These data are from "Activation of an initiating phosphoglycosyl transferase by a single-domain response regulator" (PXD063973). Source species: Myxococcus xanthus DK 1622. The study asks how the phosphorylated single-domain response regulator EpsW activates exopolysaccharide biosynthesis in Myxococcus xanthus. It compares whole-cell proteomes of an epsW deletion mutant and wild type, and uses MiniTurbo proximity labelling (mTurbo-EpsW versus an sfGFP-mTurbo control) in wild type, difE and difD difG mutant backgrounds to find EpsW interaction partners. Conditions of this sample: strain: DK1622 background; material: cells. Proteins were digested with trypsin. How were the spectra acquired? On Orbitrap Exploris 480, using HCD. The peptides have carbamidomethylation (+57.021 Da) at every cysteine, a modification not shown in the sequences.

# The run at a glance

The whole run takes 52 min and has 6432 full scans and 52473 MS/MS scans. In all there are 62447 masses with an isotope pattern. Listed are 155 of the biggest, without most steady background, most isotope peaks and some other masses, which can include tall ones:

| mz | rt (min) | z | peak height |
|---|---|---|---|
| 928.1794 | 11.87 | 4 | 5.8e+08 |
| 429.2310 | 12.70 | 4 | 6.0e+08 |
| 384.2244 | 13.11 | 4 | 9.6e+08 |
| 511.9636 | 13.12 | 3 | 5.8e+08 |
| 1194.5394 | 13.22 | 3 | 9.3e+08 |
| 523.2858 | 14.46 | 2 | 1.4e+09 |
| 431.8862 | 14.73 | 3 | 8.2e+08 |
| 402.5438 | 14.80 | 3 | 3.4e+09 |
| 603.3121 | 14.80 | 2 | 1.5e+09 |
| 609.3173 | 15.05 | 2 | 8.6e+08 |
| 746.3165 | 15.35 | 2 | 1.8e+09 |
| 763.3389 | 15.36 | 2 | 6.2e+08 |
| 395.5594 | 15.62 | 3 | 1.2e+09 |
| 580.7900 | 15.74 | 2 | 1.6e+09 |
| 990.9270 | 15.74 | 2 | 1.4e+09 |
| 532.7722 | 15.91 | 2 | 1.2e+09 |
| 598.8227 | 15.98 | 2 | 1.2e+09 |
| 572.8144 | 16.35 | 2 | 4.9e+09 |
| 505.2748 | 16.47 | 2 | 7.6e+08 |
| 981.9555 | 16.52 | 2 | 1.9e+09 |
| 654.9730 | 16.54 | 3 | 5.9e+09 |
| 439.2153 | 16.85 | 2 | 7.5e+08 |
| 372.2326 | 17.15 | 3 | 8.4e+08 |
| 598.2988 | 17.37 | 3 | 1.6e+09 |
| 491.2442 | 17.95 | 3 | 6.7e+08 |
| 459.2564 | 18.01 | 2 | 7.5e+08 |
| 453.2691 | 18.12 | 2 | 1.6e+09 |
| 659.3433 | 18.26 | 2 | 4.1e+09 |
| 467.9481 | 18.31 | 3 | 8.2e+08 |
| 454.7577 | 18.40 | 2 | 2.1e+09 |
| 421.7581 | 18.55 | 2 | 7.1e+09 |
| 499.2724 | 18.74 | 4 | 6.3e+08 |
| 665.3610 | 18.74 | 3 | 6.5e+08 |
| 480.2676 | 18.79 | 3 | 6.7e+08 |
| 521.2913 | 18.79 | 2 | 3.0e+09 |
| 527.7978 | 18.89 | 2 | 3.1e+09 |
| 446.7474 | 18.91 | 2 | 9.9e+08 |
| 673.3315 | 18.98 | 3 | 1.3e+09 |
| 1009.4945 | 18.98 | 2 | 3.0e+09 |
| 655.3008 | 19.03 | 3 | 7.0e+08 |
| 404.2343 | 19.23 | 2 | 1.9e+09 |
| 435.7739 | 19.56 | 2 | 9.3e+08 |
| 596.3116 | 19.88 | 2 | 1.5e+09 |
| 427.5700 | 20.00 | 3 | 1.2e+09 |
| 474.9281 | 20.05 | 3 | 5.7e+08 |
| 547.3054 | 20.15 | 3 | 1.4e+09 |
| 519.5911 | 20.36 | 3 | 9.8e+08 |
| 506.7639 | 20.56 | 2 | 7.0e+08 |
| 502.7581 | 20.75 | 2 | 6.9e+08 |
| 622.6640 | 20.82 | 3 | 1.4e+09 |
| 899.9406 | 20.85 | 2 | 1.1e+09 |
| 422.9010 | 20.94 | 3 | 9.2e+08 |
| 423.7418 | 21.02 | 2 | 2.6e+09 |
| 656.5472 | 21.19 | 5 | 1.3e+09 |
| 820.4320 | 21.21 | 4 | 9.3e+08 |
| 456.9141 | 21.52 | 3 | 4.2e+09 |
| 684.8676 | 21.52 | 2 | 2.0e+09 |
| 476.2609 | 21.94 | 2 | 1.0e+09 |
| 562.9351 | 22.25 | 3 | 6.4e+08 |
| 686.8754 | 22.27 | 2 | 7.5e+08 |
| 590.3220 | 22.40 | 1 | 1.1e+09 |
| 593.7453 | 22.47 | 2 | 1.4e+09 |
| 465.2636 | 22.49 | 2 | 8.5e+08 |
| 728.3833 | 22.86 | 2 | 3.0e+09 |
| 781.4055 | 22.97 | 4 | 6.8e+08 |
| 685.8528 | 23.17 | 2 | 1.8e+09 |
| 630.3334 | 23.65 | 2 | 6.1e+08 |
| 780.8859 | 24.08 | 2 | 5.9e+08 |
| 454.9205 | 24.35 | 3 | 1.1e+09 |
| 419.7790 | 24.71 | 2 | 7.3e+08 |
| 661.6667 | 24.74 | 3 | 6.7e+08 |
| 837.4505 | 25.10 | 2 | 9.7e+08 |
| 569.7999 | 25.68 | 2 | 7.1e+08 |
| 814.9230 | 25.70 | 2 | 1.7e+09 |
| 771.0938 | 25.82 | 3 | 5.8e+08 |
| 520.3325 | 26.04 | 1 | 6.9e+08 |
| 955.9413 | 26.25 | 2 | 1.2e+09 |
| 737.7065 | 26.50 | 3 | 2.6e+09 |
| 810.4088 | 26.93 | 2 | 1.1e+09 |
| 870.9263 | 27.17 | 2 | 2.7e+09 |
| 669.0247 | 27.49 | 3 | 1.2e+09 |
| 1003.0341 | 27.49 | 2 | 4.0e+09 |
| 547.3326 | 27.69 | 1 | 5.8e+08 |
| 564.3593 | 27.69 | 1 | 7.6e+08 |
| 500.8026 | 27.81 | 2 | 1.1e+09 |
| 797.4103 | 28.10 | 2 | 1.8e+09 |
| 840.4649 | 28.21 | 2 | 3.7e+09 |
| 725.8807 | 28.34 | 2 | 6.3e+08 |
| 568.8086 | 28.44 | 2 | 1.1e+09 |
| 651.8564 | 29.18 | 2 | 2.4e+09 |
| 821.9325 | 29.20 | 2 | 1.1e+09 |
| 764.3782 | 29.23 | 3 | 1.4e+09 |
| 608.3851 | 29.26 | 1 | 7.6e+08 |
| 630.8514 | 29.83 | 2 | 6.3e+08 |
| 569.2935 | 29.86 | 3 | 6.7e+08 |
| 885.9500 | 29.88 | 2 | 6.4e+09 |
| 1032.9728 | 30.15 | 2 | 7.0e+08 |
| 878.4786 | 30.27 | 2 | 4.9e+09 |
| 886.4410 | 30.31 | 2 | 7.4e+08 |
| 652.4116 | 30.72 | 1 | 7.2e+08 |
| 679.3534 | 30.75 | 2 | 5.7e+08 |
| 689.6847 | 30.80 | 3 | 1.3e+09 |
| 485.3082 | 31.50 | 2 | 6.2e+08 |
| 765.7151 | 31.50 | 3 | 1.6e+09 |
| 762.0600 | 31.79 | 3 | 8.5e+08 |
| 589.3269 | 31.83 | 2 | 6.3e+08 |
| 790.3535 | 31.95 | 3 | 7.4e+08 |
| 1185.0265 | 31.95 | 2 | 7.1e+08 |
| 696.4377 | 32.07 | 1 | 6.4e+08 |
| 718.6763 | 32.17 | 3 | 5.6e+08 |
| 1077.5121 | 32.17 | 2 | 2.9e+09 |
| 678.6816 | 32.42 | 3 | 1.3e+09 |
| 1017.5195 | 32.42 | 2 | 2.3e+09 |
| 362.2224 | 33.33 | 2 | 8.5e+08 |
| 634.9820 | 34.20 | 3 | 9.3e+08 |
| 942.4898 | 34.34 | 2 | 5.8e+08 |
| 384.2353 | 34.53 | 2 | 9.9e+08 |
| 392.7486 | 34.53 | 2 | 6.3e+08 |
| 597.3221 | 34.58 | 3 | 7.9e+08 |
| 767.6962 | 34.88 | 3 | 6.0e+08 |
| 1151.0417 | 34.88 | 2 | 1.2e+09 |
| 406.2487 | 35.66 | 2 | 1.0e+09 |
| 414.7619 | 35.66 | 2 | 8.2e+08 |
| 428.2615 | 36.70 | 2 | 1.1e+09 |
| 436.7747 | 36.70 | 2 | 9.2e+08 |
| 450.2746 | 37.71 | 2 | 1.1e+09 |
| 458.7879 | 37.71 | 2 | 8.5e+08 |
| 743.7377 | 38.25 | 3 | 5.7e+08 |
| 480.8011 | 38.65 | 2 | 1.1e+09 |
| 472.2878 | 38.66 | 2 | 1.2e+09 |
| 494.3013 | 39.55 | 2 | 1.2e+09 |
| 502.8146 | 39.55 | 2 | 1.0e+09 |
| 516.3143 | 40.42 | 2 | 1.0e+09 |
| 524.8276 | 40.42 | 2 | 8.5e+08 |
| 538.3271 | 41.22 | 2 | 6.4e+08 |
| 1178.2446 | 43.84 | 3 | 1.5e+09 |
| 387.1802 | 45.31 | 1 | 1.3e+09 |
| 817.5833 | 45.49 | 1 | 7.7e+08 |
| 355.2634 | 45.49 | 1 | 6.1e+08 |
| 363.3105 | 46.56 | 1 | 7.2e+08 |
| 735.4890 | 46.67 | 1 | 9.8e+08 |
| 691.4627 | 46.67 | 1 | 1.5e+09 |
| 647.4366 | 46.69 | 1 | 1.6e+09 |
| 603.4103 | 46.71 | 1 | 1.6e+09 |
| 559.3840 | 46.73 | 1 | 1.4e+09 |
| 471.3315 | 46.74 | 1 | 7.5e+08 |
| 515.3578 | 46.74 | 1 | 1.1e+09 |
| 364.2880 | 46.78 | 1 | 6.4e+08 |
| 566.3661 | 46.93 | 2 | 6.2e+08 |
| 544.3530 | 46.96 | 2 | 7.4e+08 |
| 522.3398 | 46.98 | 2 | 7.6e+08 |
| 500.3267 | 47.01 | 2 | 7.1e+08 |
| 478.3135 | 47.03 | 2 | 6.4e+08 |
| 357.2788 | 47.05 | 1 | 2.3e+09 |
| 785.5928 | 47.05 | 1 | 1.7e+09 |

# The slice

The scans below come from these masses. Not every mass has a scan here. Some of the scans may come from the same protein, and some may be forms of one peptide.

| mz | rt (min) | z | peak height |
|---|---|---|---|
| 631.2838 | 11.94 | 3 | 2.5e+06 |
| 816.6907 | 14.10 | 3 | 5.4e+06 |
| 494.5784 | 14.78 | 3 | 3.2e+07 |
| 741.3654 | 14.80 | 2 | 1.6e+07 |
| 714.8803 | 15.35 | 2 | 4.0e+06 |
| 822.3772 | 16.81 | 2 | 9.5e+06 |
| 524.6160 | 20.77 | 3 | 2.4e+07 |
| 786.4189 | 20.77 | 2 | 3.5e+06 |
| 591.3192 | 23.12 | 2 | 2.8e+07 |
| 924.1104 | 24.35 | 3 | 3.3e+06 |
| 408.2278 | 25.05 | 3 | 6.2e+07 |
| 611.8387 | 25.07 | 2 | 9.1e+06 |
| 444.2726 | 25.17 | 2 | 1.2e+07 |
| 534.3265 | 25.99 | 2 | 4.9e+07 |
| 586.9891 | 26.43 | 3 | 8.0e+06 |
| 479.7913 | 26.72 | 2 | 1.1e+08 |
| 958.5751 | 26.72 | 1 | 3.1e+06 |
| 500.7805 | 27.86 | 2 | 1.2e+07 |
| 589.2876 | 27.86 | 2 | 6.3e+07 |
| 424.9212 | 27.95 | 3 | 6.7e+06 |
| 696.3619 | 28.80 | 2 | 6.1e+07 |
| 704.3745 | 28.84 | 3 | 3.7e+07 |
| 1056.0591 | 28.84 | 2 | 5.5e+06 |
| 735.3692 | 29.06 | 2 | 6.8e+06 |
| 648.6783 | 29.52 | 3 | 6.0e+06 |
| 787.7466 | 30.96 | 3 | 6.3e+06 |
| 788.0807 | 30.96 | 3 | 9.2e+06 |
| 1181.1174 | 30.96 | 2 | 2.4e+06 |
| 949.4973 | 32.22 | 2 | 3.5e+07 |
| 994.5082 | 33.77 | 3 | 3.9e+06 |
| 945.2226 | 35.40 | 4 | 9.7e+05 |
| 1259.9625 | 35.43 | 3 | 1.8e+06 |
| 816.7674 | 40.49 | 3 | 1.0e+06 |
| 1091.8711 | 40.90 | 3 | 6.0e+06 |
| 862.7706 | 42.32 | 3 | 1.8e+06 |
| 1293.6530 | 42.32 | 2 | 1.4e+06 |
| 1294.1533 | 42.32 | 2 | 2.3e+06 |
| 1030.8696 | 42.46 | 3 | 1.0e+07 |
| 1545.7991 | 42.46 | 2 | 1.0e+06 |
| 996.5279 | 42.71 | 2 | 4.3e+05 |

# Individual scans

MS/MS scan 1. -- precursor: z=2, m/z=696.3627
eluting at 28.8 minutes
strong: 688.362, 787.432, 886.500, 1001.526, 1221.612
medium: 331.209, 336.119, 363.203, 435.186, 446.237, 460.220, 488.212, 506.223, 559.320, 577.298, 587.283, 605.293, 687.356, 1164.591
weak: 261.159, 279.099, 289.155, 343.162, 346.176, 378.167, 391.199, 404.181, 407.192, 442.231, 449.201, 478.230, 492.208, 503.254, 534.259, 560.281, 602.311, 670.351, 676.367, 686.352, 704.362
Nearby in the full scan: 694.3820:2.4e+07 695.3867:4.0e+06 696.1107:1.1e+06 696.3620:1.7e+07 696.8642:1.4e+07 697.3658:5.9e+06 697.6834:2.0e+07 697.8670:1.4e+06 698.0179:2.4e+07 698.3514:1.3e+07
Assignments: 279.099 -> internal YD, 331.209 -> y3, 336.119 -> internal GYD, 363.203 -> a4, 378.167 -> internal YDV, 391.199 -> b4, 435.186 -> internal GYDV, 446.237 -> y4, 449.201 -> internal LGYD, 478.230 -> a5, 488.212 -> b5-H2O, 506.223 -> b5, 559.320 -> y5, 577.298 -> a6, 587.283 -> b6-H2O, 605.293 -> b6, 670.351 -> y6-H2O, 676.367 -> a7, 686.352 -> b7-H2O, 687.356 -> prec-H2O^2+, 688.362 -> y6, 704.362 -> b7, 787.432 -> y7, 886.500 -> y8, 1001.526 -> y9, 1164.591 -> y10, 1221.612 -> y11
Candidate: GLGYDVVEIDVGR
Reliability: very high

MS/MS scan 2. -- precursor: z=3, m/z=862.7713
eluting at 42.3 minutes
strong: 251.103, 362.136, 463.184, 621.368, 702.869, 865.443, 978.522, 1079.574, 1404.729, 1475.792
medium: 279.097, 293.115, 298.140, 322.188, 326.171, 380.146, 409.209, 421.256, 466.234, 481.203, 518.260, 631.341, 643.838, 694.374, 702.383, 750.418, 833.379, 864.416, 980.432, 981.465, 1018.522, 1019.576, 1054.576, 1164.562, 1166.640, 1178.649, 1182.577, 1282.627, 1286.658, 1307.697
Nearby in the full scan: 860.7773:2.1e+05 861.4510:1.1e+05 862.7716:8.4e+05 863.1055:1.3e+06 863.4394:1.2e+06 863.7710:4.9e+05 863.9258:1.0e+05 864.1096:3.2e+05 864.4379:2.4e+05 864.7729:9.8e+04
Assignments: 251.103 -> a2, 279.097 -> b2, 298.140 -> internal APE, 322.188 -> y2, 326.171 -> internal PEV, 362.136 -> b3-H2O, 380.146 -> b3, 421.256 -> y3, 463.184 -> b4-H2O, 518.260 -> internal PTATF, 621.368 -> y5, 631.341 -> internal PTATFI, 702.869 -> y12^2+, 750.418 -> y6, 833.379 -> b8-H2O, 865.443 -> y7, 978.522 -> y8, 980.432 -> b9-H2O, 1079.574 -> y9, 1164.562 -> b11-H2O, 1178.649 -> y10, 1182.577 -> b11, 1307.697 -> y11, 1404.729 -> y12, 1475.792 -> y13
Candidate: DYTTPTATFIAPEVTLDESLVFR
Reliability: very high

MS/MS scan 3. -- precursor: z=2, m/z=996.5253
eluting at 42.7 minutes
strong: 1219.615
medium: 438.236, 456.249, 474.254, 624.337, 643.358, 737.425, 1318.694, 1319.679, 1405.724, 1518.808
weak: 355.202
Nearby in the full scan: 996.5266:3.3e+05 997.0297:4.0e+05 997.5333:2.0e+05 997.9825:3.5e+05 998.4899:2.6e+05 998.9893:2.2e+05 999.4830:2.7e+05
Assignments: 456.249 -> b5-H2O, 474.254 -> b5, 1219.615 -> y11, 1318.694 -> y12, 1405.724 -> y13, 1518.808 -> y14
Candidate: TLSTALSVPLFGVMDAVDR
Reliability: low

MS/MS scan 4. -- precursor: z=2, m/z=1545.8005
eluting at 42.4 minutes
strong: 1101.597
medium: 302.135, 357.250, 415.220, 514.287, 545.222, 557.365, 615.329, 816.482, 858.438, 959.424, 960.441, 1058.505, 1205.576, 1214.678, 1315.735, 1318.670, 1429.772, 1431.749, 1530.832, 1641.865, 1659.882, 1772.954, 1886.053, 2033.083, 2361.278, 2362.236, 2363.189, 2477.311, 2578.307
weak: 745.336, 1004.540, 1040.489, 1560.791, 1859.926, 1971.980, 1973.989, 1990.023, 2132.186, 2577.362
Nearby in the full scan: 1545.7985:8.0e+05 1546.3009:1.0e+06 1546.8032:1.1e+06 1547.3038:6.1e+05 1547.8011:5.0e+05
Assignments: 302.135 -> b3, 357.250 -> y3, 415.220 -> b4, 514.287 -> b5, 557.365 -> y5, 615.329 -> b6, 816.482 -> y8, 959.424 -> b10, 1004.540 -> y10, 1040.489 -> b11-H2O, 1058.505 -> b11, 1101.597 -> y11, 1205.576 -> b12, 1214.678 -> y12, 1315.735 -> y13, 1318.670 -> b13, 1429.772 -> y14, 1431.749 -> b14, 1530.832 -> y15, 1560.791 -> b15, 1641.865 -> y16-H2O, 1659.882 -> y16, 1772.954 -> y17, 1859.926 -> b18-NH3, 1886.053 -> y18, 1971.980 -> b19-H2O, 1990.023 -> b19, 2033.083 -> y19, 2132.186 -> y20, 2361.278 -> y23, 2577.362 -> y25
Candidate: SDVIVTDGGDVFLLETNTLPGMTASSLLPK
Reliability: very high

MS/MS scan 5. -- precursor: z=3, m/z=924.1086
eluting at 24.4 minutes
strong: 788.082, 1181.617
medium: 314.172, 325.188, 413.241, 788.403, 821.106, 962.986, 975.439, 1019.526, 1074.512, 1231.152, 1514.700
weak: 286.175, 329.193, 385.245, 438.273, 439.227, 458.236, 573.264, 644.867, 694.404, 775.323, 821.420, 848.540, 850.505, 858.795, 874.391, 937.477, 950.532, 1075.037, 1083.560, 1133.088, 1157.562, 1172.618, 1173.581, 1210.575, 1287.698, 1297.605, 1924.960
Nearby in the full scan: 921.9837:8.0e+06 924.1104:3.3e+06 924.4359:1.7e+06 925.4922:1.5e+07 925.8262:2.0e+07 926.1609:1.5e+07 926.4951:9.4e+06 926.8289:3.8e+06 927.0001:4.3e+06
Assignments: 439.227 -> y3, 937.477 -> y8, 1210.575 -> y11, 1297.605 -> y12
Candidate: AVLSGNQTSATLDGSASSDANGDVLTYR
Reliability: low

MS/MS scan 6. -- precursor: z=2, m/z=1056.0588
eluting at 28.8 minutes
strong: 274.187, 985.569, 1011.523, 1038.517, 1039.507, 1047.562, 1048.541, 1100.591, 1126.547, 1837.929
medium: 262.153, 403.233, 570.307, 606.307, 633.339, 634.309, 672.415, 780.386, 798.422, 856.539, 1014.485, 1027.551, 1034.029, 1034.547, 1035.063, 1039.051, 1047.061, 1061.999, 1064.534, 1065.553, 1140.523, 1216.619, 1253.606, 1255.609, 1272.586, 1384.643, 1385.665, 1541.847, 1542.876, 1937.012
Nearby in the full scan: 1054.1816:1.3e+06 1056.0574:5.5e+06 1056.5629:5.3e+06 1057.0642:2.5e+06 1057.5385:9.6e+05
Assignments: 274.187 -> y2, 403.233 -> y3, 570.307 -> b5, 672.415 -> y6, 798.422 -> b16^2+, 856.539 -> y8, 985.569 -> y9, 1011.523 -> b10, 1027.551 -> y19^2+, 1047.061 -> prec-H2O^2+, 1047.562 -> prec-NH3^2+, 1100.591 -> y10, 1126.547 -> b11, 1255.609 -> b12, 1541.847 -> y15, 1837.929 -> b18, 1937.012 -> b19
Candidate: GREVQGGVLDDEALGVIEVR
Reliability: high

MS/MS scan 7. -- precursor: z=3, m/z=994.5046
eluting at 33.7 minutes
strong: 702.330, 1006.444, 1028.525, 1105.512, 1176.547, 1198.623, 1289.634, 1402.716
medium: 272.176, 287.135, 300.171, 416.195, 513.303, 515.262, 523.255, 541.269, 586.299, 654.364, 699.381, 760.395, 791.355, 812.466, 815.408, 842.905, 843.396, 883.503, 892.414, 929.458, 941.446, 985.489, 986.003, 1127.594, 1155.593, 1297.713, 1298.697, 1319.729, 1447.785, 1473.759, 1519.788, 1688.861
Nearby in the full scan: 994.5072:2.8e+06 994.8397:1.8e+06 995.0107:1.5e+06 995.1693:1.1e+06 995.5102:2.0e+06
Assignments: 287.135 -> internal NAT, 416.195 -> b3, 515.262 -> b4, 702.330 -> y6, 815.408 -> y7, 929.458 -> y8, 941.446 -> b9, 1028.525 -> y9, 1127.594 -> y10, 1155.593 -> b11, 1198.623 -> y11, 1297.713 -> y12
Candidate: WTQVSGPNATISGADQAVAVVNLPDLDDK
Reliability: high

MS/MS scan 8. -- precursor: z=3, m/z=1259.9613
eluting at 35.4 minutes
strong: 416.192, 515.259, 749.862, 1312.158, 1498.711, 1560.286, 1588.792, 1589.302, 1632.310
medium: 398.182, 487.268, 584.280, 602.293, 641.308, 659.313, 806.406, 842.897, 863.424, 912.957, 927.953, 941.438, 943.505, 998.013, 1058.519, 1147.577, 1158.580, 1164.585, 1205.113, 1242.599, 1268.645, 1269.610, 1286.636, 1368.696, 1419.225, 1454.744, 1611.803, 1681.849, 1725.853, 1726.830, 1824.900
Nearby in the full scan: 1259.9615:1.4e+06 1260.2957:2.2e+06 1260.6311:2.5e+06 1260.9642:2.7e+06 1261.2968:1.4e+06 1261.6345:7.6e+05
Compared with scan 7, the neutral mass is about 796.37 Da heavier. The peaks in common include that scan's b3, b4 and b9. Moved by the same mass: that scan's y6 to 1498.711 (y13 here), y7 to 1611.803 (y14 here), y8 to 1725.853 (y15 here), y9 to 1824.900 (y16 here).
Assignments: 398.182 -> b3-H2O, 416.192 -> b3, 487.268 -> a4, 515.259 -> b4, 584.280 -> b5-H2O, 602.293 -> b5, 641.308 -> b6-H2O, 659.313 -> b6, 749.862 -> y13^2+, 806.406 -> y14^2+, 863.424 -> y15^2+, 912.957 -> y16^2+, 941.438 -> b9, 943.505 -> y8, 998.013 -> y18^2+, 1058.519 -> y9, 1242.599 -> b12, 1268.645 -> y24^2+, 1269.610 -> y11-NH3, 1286.636 -> y11, 1312.158 -> y25^2+, 1368.696 -> y26^2+, 1419.225 -> y27^2+, 1454.744 -> y28^2+, 1498.711 -> y13, 1560.286 -> y30^2+, 1588.792 -> y31^2+, 1589.302 -> y31^2+ M+1, 1611.803 -> y14, 1632.310 -> y32^2+, 1681.849 -> y33^2+, 1725.853 -> y15, 1824.900 -> y16
Candidate: WTQVSGPNATISGADQAVAVVNLPDLDDKTASFSFR
Reliability: high

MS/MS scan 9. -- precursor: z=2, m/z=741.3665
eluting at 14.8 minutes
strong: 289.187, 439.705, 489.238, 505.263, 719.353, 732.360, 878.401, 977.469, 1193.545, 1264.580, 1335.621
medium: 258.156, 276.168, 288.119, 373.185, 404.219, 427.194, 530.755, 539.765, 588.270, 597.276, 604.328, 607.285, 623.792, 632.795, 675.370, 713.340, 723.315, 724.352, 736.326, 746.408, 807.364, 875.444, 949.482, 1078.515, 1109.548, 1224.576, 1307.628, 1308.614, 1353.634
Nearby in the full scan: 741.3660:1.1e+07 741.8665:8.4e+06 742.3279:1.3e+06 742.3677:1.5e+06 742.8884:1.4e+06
Assignments: 258.156 -> b2, 288.119 -> internal TDA, 289.187 -> y3, 373.185 -> b3, 404.219 -> y4, 427.194 -> b4-NH3, 439.705 -> b8^2+, 489.238 -> b9^2+, 505.263 -> y5, 530.755 -> b10-H2O^2+, 539.765 -> b10^2+, 588.270 -> b11-H2O^2+, 597.276 -> b11^2+, 604.328 -> y6, 607.285 -> b5, 623.792 -> b12-H2O^2+, 632.795 -> b12^2+, 675.370 -> y7, 732.360 -> prec-H2O^2+, 736.326 -> b6, 746.408 -> y8, 807.364 -> b7, 875.444 -> y9, 878.401 -> b8, 977.469 -> b9, 1078.515 -> b10, 1109.548 -> y11, 1193.545 -> b11, 1224.576 -> y12, 1264.580 -> b12, 1307.628 -> a13, 1335.621 -> b13
Candidate: TRDAYEAAVTDAAK
Reliability: very high

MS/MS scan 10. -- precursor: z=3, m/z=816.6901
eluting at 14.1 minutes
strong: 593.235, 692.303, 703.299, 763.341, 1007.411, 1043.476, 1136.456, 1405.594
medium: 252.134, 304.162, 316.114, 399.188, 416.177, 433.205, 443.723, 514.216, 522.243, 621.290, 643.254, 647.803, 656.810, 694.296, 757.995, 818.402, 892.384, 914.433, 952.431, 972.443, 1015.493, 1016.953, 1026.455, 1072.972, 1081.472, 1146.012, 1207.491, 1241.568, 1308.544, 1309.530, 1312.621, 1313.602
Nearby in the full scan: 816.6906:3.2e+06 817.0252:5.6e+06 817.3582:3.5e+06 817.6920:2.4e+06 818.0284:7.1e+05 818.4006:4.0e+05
Assignments: 304.162 -> y2, 316.114 -> internal AED, 399.188 -> internal EPTA, 416.177 -> b4, 433.205 -> y3, 514.216 -> internal PTAED, 522.243 -> b9^2+, 593.235 -> y4, 621.290 -> b11^2+, 643.254 -> internal PTAEDE, 647.803 -> b12-H2O^2+, 656.810 -> b12^2+, 692.303 -> y5, 694.296 -> y12-H2O^2+, 703.299 -> y12^2+, 763.341 -> y6, 892.384 -> y7, 914.433 -> b8, 952.431 -> y16^2+, 1007.411 -> y8, 1016.953 -> y17^2+, 1026.455 -> b9-NH3, 1043.476 -> b9, 1081.472 -> y18^2+, 1136.456 -> y9, 1207.491 -> y10, 1241.568 -> b11, 1308.544 -> y11, 1312.621 -> b12, 1405.594 -> y12
Candidate: ASQEENRVEPTAEDEAVCEER
Reliability: very high

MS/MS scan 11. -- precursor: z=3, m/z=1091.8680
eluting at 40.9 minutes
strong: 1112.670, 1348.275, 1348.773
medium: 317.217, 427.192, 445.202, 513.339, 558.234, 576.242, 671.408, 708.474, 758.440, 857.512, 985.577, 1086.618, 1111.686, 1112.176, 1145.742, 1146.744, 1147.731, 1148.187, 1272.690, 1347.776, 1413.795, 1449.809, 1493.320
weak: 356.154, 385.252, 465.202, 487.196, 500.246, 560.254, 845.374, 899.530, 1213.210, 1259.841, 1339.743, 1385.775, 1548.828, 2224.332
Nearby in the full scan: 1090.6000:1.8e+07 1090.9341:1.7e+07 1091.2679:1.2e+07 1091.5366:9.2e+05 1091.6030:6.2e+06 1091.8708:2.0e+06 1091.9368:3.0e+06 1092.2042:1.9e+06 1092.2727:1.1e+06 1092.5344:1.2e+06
Assignments: 317.217 -> y3, 513.339 -> y5, 671.408 -> y7, 758.440 -> y8, 857.512 -> y9, 985.577 -> y10, 1086.618 -> y11, 1272.690 -> y12, 1385.775 -> y13, 1548.828 -> y14
Candidate: AAYTLSGSASDEDGDALTYLWTQVSGTPVAVK
Reliability: low
Other contenders: AEYTLSGSASDADGNALTYLWTQVSGTPVAVK with an M+1 precursor [very low]
Likely co-fragmented peptide: GSAASAMPTAMAPPGLINKEDIPQVLPILPLR (3+), giving 385.252 -> y3, 445.202 -> b6, 576.242 -> b7, 708.474 -> y6, 1145.742 -> y10

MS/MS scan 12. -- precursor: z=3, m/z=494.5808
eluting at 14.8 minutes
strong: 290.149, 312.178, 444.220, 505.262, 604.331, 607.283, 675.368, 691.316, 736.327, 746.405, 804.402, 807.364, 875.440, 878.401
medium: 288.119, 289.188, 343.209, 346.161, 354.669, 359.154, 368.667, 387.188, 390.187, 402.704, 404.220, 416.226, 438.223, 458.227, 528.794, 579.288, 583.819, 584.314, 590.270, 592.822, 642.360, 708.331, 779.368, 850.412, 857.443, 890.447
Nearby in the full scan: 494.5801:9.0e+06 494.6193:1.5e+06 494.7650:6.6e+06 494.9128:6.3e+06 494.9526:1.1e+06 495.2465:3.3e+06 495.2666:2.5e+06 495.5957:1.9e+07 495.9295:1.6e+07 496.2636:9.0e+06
Same neutral mass as scan 9, in a different charge state and at about the same time. Recurring here: that scan's b7, b8, y3, y5, y6, y7, y8 and y9.
Assignments: 288.119 -> internal TDA, 289.188 -> y3, 359.154 -> internal TDAA, 368.667 -> b6^2+, 387.188 -> y4-NH3, 416.226 -> a4, 438.223 -> y9^2+, 444.220 -> b4, 505.262 -> y5, 579.288 -> a5, 604.331 -> y6, 607.283 -> b5, 675.368 -> y7, 708.331 -> a6, 736.327 -> b6, 746.405 -> y8, 779.368 -> a7, 807.364 -> b7, 850.412 -> a8, 857.443 -> y9-H2O, 875.440 -> y9, 878.401 -> b8
Candidate: TRDAYEAAVTDAAK
Reliability: very high

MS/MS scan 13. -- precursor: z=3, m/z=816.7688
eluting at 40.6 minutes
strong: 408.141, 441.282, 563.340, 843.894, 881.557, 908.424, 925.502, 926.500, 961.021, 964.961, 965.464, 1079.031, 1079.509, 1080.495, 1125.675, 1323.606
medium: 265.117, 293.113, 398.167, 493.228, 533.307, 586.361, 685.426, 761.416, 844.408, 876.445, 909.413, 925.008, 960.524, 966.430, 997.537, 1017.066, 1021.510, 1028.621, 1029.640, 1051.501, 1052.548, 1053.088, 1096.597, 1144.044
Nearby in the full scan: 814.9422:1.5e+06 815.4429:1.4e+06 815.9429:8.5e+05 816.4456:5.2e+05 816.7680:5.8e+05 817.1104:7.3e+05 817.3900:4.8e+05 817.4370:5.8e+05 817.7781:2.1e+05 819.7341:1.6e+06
Assignments: 398.167 -> b5-H2O, 441.282 -> y8^2+, 563.340 -> y10^2+, 586.361 -> y5, 685.426 -> y6, 881.557 -> y8, 925.008 -> y17^2+, 925.502 -> y17^2+ M+1, 960.524 -> y18^2+, 961.021 -> y18^2+ M+1, 966.430 -> b11, 1017.066 -> y19^2+, 1028.621 -> y9, 1051.501 -> a12, 1079.509 -> b12, 1125.675 -> y10, 1323.606 -> b14
Candidate: DAASALAAADSLPFPFPVVVKPSR + a sodium ion in place of a proton (+21.982 Da) (site open)
Reliability: low

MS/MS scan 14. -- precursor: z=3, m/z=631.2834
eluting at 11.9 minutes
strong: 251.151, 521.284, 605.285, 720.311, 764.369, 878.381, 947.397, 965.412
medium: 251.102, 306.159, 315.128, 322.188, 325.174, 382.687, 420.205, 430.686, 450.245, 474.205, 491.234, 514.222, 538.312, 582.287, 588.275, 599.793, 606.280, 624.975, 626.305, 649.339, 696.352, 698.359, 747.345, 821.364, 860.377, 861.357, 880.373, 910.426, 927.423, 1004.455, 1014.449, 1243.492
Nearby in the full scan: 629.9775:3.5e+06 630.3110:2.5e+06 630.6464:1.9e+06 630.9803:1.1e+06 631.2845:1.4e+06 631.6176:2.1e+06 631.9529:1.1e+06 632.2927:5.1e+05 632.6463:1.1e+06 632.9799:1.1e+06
Assignments: 251.102 -> internal YS, 251.151 -> b2, 306.159 -> y2, 315.128 -> internal AQD, 322.188 -> b3, 325.174 -> b6^2+, 382.687 -> b7^2+, 420.205 -> y3, 430.686 -> y8-H2O^2+, 450.245 -> b4, 474.205 -> y4-NH3, 491.234 -> y4, 521.284 -> b5, 605.285 -> y5, 649.339 -> b6, 720.311 -> y6, 747.345 -> b7-NH3, 764.369 -> b7, 821.364 -> y7, 860.377 -> y8-H2O, 861.357 -> y8-NH3, 878.381 -> y8, 927.423 -> b8, 947.397 -> y9-H2O, 965.412 -> y9, 1014.449 -> b9, 1243.492 -> y11
Candidate: LHAQAQDYSGTDNANMR
Reliability: very high

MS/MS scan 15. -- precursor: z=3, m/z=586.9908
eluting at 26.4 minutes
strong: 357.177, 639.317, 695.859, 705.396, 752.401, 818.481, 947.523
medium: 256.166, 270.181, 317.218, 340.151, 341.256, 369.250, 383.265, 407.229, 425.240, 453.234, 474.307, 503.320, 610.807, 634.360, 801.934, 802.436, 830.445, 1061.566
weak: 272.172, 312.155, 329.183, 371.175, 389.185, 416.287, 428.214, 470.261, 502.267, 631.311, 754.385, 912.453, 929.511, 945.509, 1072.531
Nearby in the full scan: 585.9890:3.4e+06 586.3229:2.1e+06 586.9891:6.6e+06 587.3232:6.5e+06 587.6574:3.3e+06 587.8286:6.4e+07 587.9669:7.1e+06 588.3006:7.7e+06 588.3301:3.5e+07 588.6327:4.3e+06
Assignments: 256.166 -> b3, 270.181 -> internal GVL, 341.256 -> a4, 369.250 -> b4, 383.265 -> internal GVLL, 474.307 -> y4, 610.807 -> y11^2+, 639.317 -> y12^2+, 695.859 -> y13^2+, 752.401 -> y14^2+, 801.934 -> y15^2+, 802.436 -> y15^2+ M+1, 830.445 -> y16^2+, 945.509 -> y8
Candidate: VGVLLGGMSAERDVSLR
Reliability: very high
Likely co-fragmented peptide: LNEIAMSVIGK (2+), giving 317.218 -> y3, 357.177 -> b3, 416.287 -> y4, 470.261 -> b4, 503.320 -> y5, 634.360 -> y6, 705.396 -> y7, 818.481 -> y8, 947.523 -> y9, 1061.566 -> y10

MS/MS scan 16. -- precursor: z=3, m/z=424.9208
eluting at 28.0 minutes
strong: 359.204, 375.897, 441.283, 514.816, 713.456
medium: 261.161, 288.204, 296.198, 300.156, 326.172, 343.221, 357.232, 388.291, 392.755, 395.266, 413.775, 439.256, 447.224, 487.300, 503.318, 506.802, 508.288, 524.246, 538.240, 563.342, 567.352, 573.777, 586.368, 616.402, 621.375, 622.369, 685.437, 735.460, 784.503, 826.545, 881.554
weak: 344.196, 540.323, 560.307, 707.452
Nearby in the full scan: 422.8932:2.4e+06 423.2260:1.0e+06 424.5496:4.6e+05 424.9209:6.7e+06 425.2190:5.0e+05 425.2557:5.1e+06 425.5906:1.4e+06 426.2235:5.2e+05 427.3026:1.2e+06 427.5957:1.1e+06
Assignments: 296.198 -> internal PVV, 343.221 -> y6^2+, 344.196 -> internal FPV, 359.204 -> y3, 375.897 -> y10^3+, 392.755 -> y7^2+, 395.266 -> internal PVVV, 441.283 -> y8^2+, 487.300 -> y4, 514.816 -> y9^2+, 563.342 -> y10^2+, 586.368 -> y5, 685.437 -> y6, 784.503 -> y7, 881.554 -> y8
Candidate: FPFPVVVKPSR
Reliability: very high

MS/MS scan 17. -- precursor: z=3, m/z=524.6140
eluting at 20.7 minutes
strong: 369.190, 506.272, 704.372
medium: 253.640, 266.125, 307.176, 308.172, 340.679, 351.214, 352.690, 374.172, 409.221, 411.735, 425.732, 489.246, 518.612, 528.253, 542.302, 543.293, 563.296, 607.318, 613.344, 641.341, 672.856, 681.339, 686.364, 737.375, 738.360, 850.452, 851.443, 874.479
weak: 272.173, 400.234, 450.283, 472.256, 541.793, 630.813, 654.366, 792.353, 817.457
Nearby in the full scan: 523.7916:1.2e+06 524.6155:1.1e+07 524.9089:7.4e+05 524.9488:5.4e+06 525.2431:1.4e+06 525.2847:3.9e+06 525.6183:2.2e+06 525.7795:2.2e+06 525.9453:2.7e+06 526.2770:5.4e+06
Assignments: 253.640 -> y4^2+, 266.125 -> internal AHG, 308.172 -> internal VAH, 340.679 -> b6-H2O^2+, 352.690 -> y6^2+, 369.190 -> b7-H2O^2+, 374.172 -> b3-NH3, 409.221 -> y3, 425.732 -> b8-H2O^2+, 472.256 -> b4-H2O, 489.246 -> y4-NH3, 506.272 -> y4, 518.612 -> prec-H2O^3+, 541.793 -> y10^2+, 543.293 -> b5-H2O, 607.318 -> y5, 672.856 -> y12^2+, 681.339 -> b6-NH3, 686.364 -> y6-H2O, 704.372 -> y6, 737.375 -> b7-H2O, 738.360 -> b7-NH3, 817.457 -> y7, 850.452 -> b8-H2O, 851.443 -> b8-NH3, 874.479 -> y8
Candidate: QVYVAHGIPTPAYR
Reliability: very high

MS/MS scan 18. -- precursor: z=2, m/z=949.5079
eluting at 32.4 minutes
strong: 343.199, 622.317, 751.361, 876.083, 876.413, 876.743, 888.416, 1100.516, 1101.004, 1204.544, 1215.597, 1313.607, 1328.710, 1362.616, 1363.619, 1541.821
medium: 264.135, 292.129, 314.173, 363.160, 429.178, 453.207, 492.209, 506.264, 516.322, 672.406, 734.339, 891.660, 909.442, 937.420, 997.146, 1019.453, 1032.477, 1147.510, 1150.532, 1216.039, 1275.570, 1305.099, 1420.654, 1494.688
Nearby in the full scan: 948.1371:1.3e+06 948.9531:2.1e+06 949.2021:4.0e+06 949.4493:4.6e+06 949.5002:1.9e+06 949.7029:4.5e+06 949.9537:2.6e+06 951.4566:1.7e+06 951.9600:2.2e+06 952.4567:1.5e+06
Assignments: 453.207 -> b5-H2O, 516.322 -> y4, 672.406 -> y6, 1328.710 -> y12, 1541.821 -> y15
Candidate: EVQGGVLDDEALGVIEVR
Reliability: low

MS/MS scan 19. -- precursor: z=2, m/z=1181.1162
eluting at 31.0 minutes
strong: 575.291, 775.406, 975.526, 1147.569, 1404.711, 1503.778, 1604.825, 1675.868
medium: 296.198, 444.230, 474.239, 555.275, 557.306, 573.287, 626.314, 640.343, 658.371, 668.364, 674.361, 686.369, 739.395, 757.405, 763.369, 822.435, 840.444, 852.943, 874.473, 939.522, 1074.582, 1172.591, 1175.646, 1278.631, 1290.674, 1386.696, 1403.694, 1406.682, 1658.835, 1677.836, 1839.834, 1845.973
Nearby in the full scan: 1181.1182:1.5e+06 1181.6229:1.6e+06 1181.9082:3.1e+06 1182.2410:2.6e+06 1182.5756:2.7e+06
Assignments: 296.198 -> b3-H2O, 474.239 -> y4, 555.275 -> b6-H2O, 573.287 -> b6, 575.291 -> y5, 668.364 -> b7-H2O, 674.361 -> y6, 686.369 -> b7, 739.395 -> b8-H2O, 757.405 -> b8, 775.406 -> y7, 840.444 -> b9-H2O, 874.473 -> y8, 939.522 -> b10-H2O, 975.526 -> y9, 1074.582 -> y10, 1172.591 -> prec-NH3^2+, 1175.646 -> y11, 1290.674 -> y12, 1386.696 -> b14, 1404.711 -> y13, 1503.778 -> y14, 1604.825 -> y15, 1658.835 -> y16-NH3, 1675.868 -> y16, 1845.973 -> y18
Candidate: LTVSDGIATVNDTVTVTVTNANR
Reliability: very high

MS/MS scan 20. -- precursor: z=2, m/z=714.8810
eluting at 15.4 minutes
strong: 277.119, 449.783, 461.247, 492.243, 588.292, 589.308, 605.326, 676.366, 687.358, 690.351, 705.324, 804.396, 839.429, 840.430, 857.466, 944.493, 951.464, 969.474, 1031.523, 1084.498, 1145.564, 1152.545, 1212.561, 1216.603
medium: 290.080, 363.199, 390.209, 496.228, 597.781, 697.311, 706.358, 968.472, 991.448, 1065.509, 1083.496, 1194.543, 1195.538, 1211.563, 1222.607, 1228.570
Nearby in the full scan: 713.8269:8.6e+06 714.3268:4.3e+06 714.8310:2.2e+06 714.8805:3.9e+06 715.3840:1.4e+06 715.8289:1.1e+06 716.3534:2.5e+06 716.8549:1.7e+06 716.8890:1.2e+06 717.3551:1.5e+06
Assignments: 588.292 -> y5, 687.358 -> y6, 706.358 -> prec-NH3^2+, 840.430 -> y8-NH3, 857.466 -> y8, 944.493 -> y9, 1031.523 -> y10, 1145.564 -> y11, 1216.603 -> y12
Candidate: LVANSSGLVNNQGR
Reliability: very high
Likely co-fragmented peptide: FESNFNTQATNR (2+), giving 277.119 -> b2, 390.209 -> y3, 461.247 -> y4, 589.308 -> y5, 690.351 -> y6, 804.396 -> y7, 951.464 -> y8, 1065.509 -> y9, 1152.545 -> y10

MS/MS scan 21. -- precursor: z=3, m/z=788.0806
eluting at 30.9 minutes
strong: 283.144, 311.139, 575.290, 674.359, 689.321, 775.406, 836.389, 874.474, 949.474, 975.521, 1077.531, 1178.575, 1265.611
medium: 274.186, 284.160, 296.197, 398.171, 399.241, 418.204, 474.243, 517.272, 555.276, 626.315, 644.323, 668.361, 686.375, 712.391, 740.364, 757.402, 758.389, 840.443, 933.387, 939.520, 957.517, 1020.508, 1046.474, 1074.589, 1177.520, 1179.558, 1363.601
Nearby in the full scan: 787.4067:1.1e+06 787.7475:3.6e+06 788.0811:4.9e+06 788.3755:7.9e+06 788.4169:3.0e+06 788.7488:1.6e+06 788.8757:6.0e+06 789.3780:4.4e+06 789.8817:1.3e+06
Assignments: 296.197 -> b3-H2O, 474.243 -> y4, 555.276 -> b6-H2O, 575.290 -> y5, 668.361 -> b7-H2O, 674.359 -> y6, 686.375 -> b7, 757.402 -> b8, 775.406 -> y7, 840.443 -> b9-H2O, 874.474 -> y8, 939.520 -> b10-H2O, 957.517 -> b10, 975.521 -> y9, 1074.589 -> y10
Candidate: LTVSDGIATVNDTVTVTVTNANR with an M+1 precursor
Reliability: high

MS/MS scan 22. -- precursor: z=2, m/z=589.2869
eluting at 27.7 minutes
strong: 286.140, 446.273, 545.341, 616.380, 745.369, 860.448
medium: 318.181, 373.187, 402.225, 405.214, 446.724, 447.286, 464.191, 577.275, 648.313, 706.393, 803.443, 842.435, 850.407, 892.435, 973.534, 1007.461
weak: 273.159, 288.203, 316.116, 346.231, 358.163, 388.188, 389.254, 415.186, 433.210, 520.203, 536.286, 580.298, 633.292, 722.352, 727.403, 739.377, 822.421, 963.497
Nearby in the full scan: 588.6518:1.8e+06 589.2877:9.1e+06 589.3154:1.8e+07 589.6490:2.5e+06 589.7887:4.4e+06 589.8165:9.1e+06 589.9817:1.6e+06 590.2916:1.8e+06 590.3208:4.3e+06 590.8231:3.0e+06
Assignments: 286.140 -> b3, 373.187 -> y6^2+, 405.214 -> a4, 433.210 -> b4, 446.724 -> y7^2+, 464.191 -> y3, 577.275 -> y4, 648.313 -> y5, 745.369 -> y6, 892.435 -> y7, 1007.461 -> y8
Candidate: GIDFPALCER
Reliability: very high

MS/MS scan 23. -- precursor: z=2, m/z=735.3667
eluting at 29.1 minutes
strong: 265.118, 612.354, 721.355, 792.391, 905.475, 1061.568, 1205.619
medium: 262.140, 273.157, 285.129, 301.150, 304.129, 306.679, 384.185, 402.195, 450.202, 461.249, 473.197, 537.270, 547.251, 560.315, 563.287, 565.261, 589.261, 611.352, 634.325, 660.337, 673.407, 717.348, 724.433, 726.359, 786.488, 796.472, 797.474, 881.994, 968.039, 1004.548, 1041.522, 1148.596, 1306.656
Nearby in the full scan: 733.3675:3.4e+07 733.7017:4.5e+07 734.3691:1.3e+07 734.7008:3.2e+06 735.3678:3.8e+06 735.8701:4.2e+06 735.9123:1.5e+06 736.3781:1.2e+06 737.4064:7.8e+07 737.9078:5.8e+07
Assignments: 262.140 -> y2, 265.118 -> b2, 301.150 -> internal GSGV, 304.129 -> b3-H2O, 450.202 -> y4, 537.270 -> a6, 547.251 -> b6-H2O, 563.287 -> y5, 565.261 -> b6, 634.325 -> y6, 660.337 -> b7-H2O, 721.355 -> y7, 726.359 -> prec-H2O^2+, 792.391 -> y8, 905.475 -> y9, 1004.548 -> y10, 1061.568 -> y11, 1148.596 -> y12, 1205.619 -> y13, 1306.656 -> y14
Candidate: YTGSGVLASALGMDK
Reliability: very high

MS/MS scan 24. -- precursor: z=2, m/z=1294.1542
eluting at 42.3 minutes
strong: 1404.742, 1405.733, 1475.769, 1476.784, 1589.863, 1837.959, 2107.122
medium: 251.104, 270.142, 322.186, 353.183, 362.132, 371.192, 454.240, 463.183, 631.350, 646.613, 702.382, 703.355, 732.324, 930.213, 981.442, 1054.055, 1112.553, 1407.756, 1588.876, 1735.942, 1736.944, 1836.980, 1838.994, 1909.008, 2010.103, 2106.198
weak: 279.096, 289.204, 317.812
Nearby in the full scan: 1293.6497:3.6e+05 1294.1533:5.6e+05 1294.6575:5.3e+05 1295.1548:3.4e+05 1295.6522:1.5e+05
Assignments: 251.104 -> a2, 279.096 -> b2, 322.186 -> y2, 362.132 -> b3-H2O, 371.192 -> internal TPTA, 463.183 -> b4-H2O, 631.350 -> internal PTATFI, 732.324 -> b7-H2O, 1404.742 -> y12, 1405.733 -> y12 M+1, 1475.769 -> y13, 1476.784 -> y13 M+1, 1588.876 -> y14, 1735.942 -> y15, 1736.944 -> y15 M+1, 1836.980 -> y16
Candidate: DYTTPTATFIAPEVTLDESLVFR with an M+1 precursor
Reliability: high

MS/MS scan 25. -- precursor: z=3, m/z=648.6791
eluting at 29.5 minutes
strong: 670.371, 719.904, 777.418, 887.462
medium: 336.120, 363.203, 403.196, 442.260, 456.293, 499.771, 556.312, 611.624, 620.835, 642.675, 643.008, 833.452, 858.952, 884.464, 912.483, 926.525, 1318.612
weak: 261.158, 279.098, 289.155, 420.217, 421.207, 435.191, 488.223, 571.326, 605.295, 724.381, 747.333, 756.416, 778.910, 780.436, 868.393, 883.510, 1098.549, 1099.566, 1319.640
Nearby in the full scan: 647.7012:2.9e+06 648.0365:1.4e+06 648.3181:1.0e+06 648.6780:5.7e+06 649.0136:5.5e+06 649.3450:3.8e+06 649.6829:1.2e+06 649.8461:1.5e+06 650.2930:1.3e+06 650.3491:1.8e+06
Assignments: 279.098 -> internal YD, 336.120 -> internal GYD, 442.260 -> y8^2+, 456.293 -> y4, 499.771 -> y9^2+, 556.312 -> y10^2+, 571.326 -> y5, 605.295 -> b6, 620.835 -> y11^2+, 642.675 -> prec-H2O^3+, 643.008 -> prec-NH3^3+, 670.371 -> y12^2+, 719.904 -> y13^2+, 777.418 -> y14^2+, 858.952 -> y15^2+, 883.510 -> y8, 887.462 -> y16^2+
Candidate: GLGYDVVEIDVGRDLPAR
Reliability: very high

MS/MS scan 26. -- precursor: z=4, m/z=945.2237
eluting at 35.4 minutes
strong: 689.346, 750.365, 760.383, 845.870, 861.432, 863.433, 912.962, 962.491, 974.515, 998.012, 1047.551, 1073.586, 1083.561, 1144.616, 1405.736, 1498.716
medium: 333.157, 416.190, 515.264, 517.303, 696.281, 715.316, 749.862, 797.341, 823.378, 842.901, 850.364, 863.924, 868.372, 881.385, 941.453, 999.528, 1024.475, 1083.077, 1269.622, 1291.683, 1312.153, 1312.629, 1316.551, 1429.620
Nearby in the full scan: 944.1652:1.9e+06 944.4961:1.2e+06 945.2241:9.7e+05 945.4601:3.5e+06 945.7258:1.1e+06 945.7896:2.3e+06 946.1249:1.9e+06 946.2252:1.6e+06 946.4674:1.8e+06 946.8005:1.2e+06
Same neutral mass as scan 8, at another charge and at about the same time. The peaks in common include scan 8's b4, b9, y13, y13^2+, y15^2+, y16^2+, y18^2+ and y25^2+.
Assignments: 416.190 -> b3, 515.264 -> b4, 749.862 -> y13^2+, 750.365 -> y13^2+ M+1, 863.433 -> y15^2+, 912.962 -> y16^2+, 941.453 -> b9, 962.491 -> y17^2+, 998.012 -> y18^2+, 1024.475 -> b10-H2O, 1047.551 -> y19^2+, 1083.077 -> y20^2+, 1269.622 -> y11-NH3, 1312.153 -> y25^2+, 1498.716 -> y13
Candidate: WTQVSGPNATISGADQAVAVVNLPDLDDKTASFSFR
Reliability: high
Likely co-fragmented peptide: VMFSCATAGYNNINFAVITAGDAEAVK (3+), giving 689.346 -> y7, 696.281 -> b6, 760.383 -> y8, 861.432 -> y9, 868.372 -> b8, 974.515 -> y10, 1073.586 -> y11, 1144.616 -> y12, 1291.683 -> y13, 1405.736 -> y14, 1429.620 -> b13

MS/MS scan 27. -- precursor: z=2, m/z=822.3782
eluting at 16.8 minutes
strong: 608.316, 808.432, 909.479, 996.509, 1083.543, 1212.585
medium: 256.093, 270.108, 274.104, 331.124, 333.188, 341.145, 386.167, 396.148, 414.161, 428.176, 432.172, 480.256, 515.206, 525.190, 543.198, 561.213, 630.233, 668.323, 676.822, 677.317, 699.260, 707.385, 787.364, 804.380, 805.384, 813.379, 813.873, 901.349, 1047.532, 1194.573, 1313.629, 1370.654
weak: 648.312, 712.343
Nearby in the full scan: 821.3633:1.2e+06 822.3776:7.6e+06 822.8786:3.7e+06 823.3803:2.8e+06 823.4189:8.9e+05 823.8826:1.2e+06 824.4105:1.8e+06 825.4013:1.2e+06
Assignments: 256.093 -> b3-H2O, 274.104 -> b3, 331.124 -> b4, 333.188 -> y3, 414.161 -> b5-H2O, 432.172 -> b5, 480.256 -> y4, 561.213 -> b6, 608.316 -> y5, 630.233 -> b7-H2O, 648.312 -> y12-H2O^2+, 676.822 -> y13-H2O^2+, 677.317 -> y13-NH3^2+, 707.385 -> y6, 712.343 -> y14-H2O^2+, 808.432 -> y7, 813.379 -> prec-H2O^2+, 813.873 -> prec-NH3^2+, 909.479 -> y8, 996.509 -> y9, 1083.543 -> y10, 1194.573 -> y11-H2O, 1212.585 -> y11, 1313.629 -> y12, 1370.654 -> y13
Candidate: DSAGTESSTTVQFSAR
Reliability: very high

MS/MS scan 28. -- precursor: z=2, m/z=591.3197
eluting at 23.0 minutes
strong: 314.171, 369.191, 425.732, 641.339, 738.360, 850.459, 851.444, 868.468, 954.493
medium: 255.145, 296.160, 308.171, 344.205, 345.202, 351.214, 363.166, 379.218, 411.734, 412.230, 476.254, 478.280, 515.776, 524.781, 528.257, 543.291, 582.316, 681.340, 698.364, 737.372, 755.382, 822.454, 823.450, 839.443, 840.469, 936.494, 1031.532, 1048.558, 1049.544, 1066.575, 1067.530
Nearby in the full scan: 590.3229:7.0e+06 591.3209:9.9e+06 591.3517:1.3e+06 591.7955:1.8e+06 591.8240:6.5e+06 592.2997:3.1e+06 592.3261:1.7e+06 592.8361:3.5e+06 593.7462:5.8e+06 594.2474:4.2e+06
Assignments: 296.160 -> y3-H2O, 308.171 -> internal VAH, 314.171 -> y3, 369.191 -> b7-H2O^2+, 425.732 -> b8-H2O^2+, 524.781 -> b10-H2O^2+, 543.291 -> b5-H2O, 582.316 -> prec-H2O^2+, 681.340 -> b6-NH3, 698.364 -> b6, 737.372 -> b7-H2O, 738.360 -> b7-NH3, 755.382 -> b7, 840.469 -> a8, 850.459 -> b8-H2O, 851.444 -> b8-NH3, 868.468 -> b8, 936.494 -> y9-H2O, 954.493 -> y9, 1048.558 -> b10-H2O, 1049.544 -> b10-NH3, 1066.575 -> b10
Candidate: QVYVAHGIPTP
Reliability: very high

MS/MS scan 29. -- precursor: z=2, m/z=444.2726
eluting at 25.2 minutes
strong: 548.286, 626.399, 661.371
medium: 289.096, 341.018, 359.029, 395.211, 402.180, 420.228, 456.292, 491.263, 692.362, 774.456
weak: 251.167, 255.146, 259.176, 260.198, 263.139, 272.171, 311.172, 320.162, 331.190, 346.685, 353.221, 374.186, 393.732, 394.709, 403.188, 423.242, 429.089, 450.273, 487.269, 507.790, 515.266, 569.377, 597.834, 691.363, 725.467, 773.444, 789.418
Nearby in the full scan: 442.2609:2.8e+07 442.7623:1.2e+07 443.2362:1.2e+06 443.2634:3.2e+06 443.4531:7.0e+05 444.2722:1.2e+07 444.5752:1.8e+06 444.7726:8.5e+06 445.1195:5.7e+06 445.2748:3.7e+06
Assignments: 260.198 -> y2, 289.096 -> internal GAC, 331.190 -> y6^2+, 402.180 -> internal LGAC, 420.228 -> y3, 491.263 -> y4, 548.286 -> y5, 661.371 -> y6, 774.456 -> y7
Candidate: LLLGACLK
Reliability: very high
Likely co-fragmented peptide: YVGLALPR (2+), giving 263.139 -> b2, 272.171 -> y2, 320.162 -> b3, 456.292 -> y4, 569.377 -> y5, 626.399 -> y6, 725.467 -> y7

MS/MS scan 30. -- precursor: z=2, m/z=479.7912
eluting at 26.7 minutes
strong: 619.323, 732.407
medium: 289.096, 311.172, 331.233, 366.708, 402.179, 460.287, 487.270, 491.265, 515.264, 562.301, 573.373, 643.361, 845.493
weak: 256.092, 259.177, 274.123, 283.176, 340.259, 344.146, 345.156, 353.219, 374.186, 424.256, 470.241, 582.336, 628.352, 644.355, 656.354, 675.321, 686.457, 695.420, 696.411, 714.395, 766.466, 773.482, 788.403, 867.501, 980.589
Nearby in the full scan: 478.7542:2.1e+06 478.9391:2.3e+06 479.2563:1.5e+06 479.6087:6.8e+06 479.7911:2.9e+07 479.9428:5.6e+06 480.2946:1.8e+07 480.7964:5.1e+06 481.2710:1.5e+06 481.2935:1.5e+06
Compared with scan 29, the neutral mass is about 71.04 Da heavier. Moved by the same mass: that scan's y2 to 331.233 (y3 here), y3 to 491.265 (y4 here), y4 to 562.301 (y5 here), y5 to 619.323 (y6 here), y6 to 732.407 (y7 here).
Assignments: 274.123 -> internal CL, 289.096 -> internal GAC, 331.233 -> y3, 340.259 -> b3, 345.156 -> internal ACL, 366.708 -> y7^2+, 402.179 -> internal LGAC, 491.265 -> y4, 562.301 -> y5, 619.323 -> y6, 628.352 -> b6, 732.407 -> y7, 845.493 -> y8
Candidate: LLLGACLKA
Reliability: very high
Likely co-fragmented peptide: IDEVLTALNLHAK (3+), giving 582.336 -> y5, 695.420 -> y6, 867.501 -> y8, 980.589 -> y9

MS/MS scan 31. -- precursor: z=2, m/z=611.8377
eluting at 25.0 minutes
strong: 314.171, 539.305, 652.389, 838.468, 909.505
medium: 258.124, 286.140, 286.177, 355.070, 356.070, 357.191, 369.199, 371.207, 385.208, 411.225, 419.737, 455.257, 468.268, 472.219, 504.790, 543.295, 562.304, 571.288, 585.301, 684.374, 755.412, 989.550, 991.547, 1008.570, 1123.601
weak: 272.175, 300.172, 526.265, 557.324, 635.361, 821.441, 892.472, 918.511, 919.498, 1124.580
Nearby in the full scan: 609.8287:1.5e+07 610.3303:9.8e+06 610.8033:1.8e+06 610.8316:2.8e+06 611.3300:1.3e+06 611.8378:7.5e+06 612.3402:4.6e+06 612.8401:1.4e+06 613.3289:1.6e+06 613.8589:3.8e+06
Assignments: 258.124 -> internal AW, 272.175 -> internal WL-CO, 286.140 -> internal DVA, 286.177 -> a3, 300.172 -> internal WL, 314.171 -> b3, 357.191 -> internal VAW, 369.199 -> y3, 371.207 -> internal AWL, 385.208 -> b4, 411.225 -> y7-NH3^2+, 419.737 -> y7^2+, 455.257 -> y8^2+, 468.268 -> y4, 472.219 -> internal DVAW, 504.790 -> y9^2+, 539.305 -> y5, 543.295 -> a5, 562.304 -> y10^2+, 571.288 -> b5, 635.361 -> y6-NH3, 652.389 -> y6, 684.374 -> b6, 755.412 -> b7, 821.441 -> y7-NH3, 838.468 -> y7, 892.472 -> y8-NH3, 909.505 -> y8, 1008.570 -> y9, 1123.601 -> y10
Candidate: VDVAWLAVHGR
Reliability: very high

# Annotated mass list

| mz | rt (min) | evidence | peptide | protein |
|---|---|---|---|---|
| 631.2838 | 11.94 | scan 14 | LHAQAQDYSGTDNANMR | Peptidase, M36 (Fungalysin) family (Q1D6G9) |
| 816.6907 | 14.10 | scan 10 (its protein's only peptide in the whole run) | ASQEENRVEPTAEDEAVCEER | Lipoprotein (Q1DDG2) (rests on one peptide) |
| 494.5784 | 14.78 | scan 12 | TRDAYEAAVTDAAK | ddl |
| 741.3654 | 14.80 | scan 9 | TRDAYEAAVTDAAK | ddl |
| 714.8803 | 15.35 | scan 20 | LVANSSGLVNNQGR | Peptidase, M36 (Fungalysin) family (Q1D6G9) |
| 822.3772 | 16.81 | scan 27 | DSAGTESSTTVQFSAR | Peptidase, M36 (Fungalysin) family (Q1D6G9) |
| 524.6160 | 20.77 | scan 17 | QVYVAHGIPTPAYR | ddl |
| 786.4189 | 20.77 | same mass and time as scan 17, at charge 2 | QVYVAHGIPTPAYR | ddl |
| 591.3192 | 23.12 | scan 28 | QVYVAHGIPTP | ddl |
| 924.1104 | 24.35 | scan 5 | AVLSGNQTSATLDGSASSDANGDVLTYR (uncertain) | Peptidase, M36 (Fungalysin) family (Q1D6G9), if the peptide is right |
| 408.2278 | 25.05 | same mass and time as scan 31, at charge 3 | VDVAWLAVHGR | ddl |
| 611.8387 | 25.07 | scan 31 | VDVAWLAVHGR | ddl |
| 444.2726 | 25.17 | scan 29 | LLLGACLK | ddl |
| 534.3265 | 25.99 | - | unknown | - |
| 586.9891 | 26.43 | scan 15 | VGVLLGGMSAERDVSLR | ddl |
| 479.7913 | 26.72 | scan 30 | LLLGACLKA | ddl |
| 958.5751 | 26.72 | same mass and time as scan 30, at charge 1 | LLLGACLKA | ddl |
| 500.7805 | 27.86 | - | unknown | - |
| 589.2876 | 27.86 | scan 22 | GIDFPALCER | ddl |
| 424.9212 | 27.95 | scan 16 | FPFPVVVKPSR | ddl |
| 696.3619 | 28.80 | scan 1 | GLGYDVVEIDVGR | ddl |
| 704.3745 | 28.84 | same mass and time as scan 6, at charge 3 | GREVQGGVLDDEALGVIEVR | ddl |
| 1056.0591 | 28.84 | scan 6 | GREVQGGVLDDEALGVIEVR | ddl |
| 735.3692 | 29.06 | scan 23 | YTGSGVLASALGMDK | ddl |
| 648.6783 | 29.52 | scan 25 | GLGYDVVEIDVGRDLPAR | ddl |
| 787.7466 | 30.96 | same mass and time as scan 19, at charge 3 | LTVSDGIATVNDTVTVTVTNANR | Peptidase, M36 (Fungalysin) family (Q1D6G9) |
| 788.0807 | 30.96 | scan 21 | LTVSDGIATVNDTVTVTVTNANR with an M+1 precursor | Peptidase, M36 (Fungalysin) family (Q1D6G9) |
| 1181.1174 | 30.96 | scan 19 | LTVSDGIATVNDTVTVTVTNANR | Peptidase, M36 (Fungalysin) family (Q1D6G9) |
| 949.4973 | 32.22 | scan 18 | EVQGGVLDDEALGVIEVR (uncertain) | ddl, if the peptide is right |
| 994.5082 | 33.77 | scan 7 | WTQVSGPNATISGADQAVAVVNLPDLDDK | Peptidase, M36 (Fungalysin) family (Q1D6G9) |
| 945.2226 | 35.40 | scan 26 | WTQVSGPNATISGADQAVAVVNLPDLDDKTASFSFR | Peptidase, M36 (Fungalysin) family (Q1D6G9) |
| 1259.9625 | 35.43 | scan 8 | WTQVSGPNATISGADQAVAVVNLPDLDDKTASFSFR | Peptidase, M36 (Fungalysin) family (Q1D6G9) |
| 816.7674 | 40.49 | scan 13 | DAASALAAADSLPFPFPVVVKPSR + a sodium ion in place of a proton (+21.982 Da) (site open) (only a guess) | ddl, if the peptide is right |
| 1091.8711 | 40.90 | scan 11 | AAYTLSGSASDEDGDALTYLWTQVSGTPVAVK (uncertain) | a variant or close relative of Peptidase, M36 (Fungalysin) family (Q1D6G9), if the peptide is right |
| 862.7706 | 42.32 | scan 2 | DYTTPTATFIAPEVTLDESLVFR | Peptidase, M36 (Fungalysin) family (Q1D6G9) |
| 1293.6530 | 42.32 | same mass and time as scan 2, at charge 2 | DYTTPTATFIAPEVTLDESLVFR | Peptidase, M36 (Fungalysin) family (Q1D6G9) |
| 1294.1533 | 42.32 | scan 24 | DYTTPTATFIAPEVTLDESLVFR with an M+1 precursor | Peptidase, M36 (Fungalysin) family (Q1D6G9) |
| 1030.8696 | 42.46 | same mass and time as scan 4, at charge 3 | SDVIVTDGGDVFLLETNTLPGMTASSLLPK | ddl |
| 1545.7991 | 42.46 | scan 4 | SDVIVTDGGDVFLLETNTLPGMTASSLLPK | ddl |
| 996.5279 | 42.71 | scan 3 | TLSTALSVPLFGVMDAVDR (uncertain) | HAD-superfamily subfamily IB hydrolase, TIGR01490 (Q1DC41), if the peptide is right |

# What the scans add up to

- Scans 1, 4, 6, 9, 12, 15, 16, 17, 22, 23, 25, 28, 29, 30 and 31: 14 peptides of D-alanine--D-alanine ligase (ddl, Q1D0T3). These scans cover residues 18-34, 45-62, 68-78, 96-110, 115-128, 145-155, 167-180, 193-212, 265-294 and 300-318 of its 318 residues. Scans 13 and 18 may belong here too.
- Scans 2, 7, 8, 14, 19, 20, 21, 24, 26 and 27: 7 peptides of Peptidase, M36 (Fungalysin) family (MXAN_3564, Q1D6G9). These scans cover residues 455-471, 656-669, 1328-1373, 1691-1726 and 1731-1746 of its 1780 residues. Scans 5 and 11 may belong here too.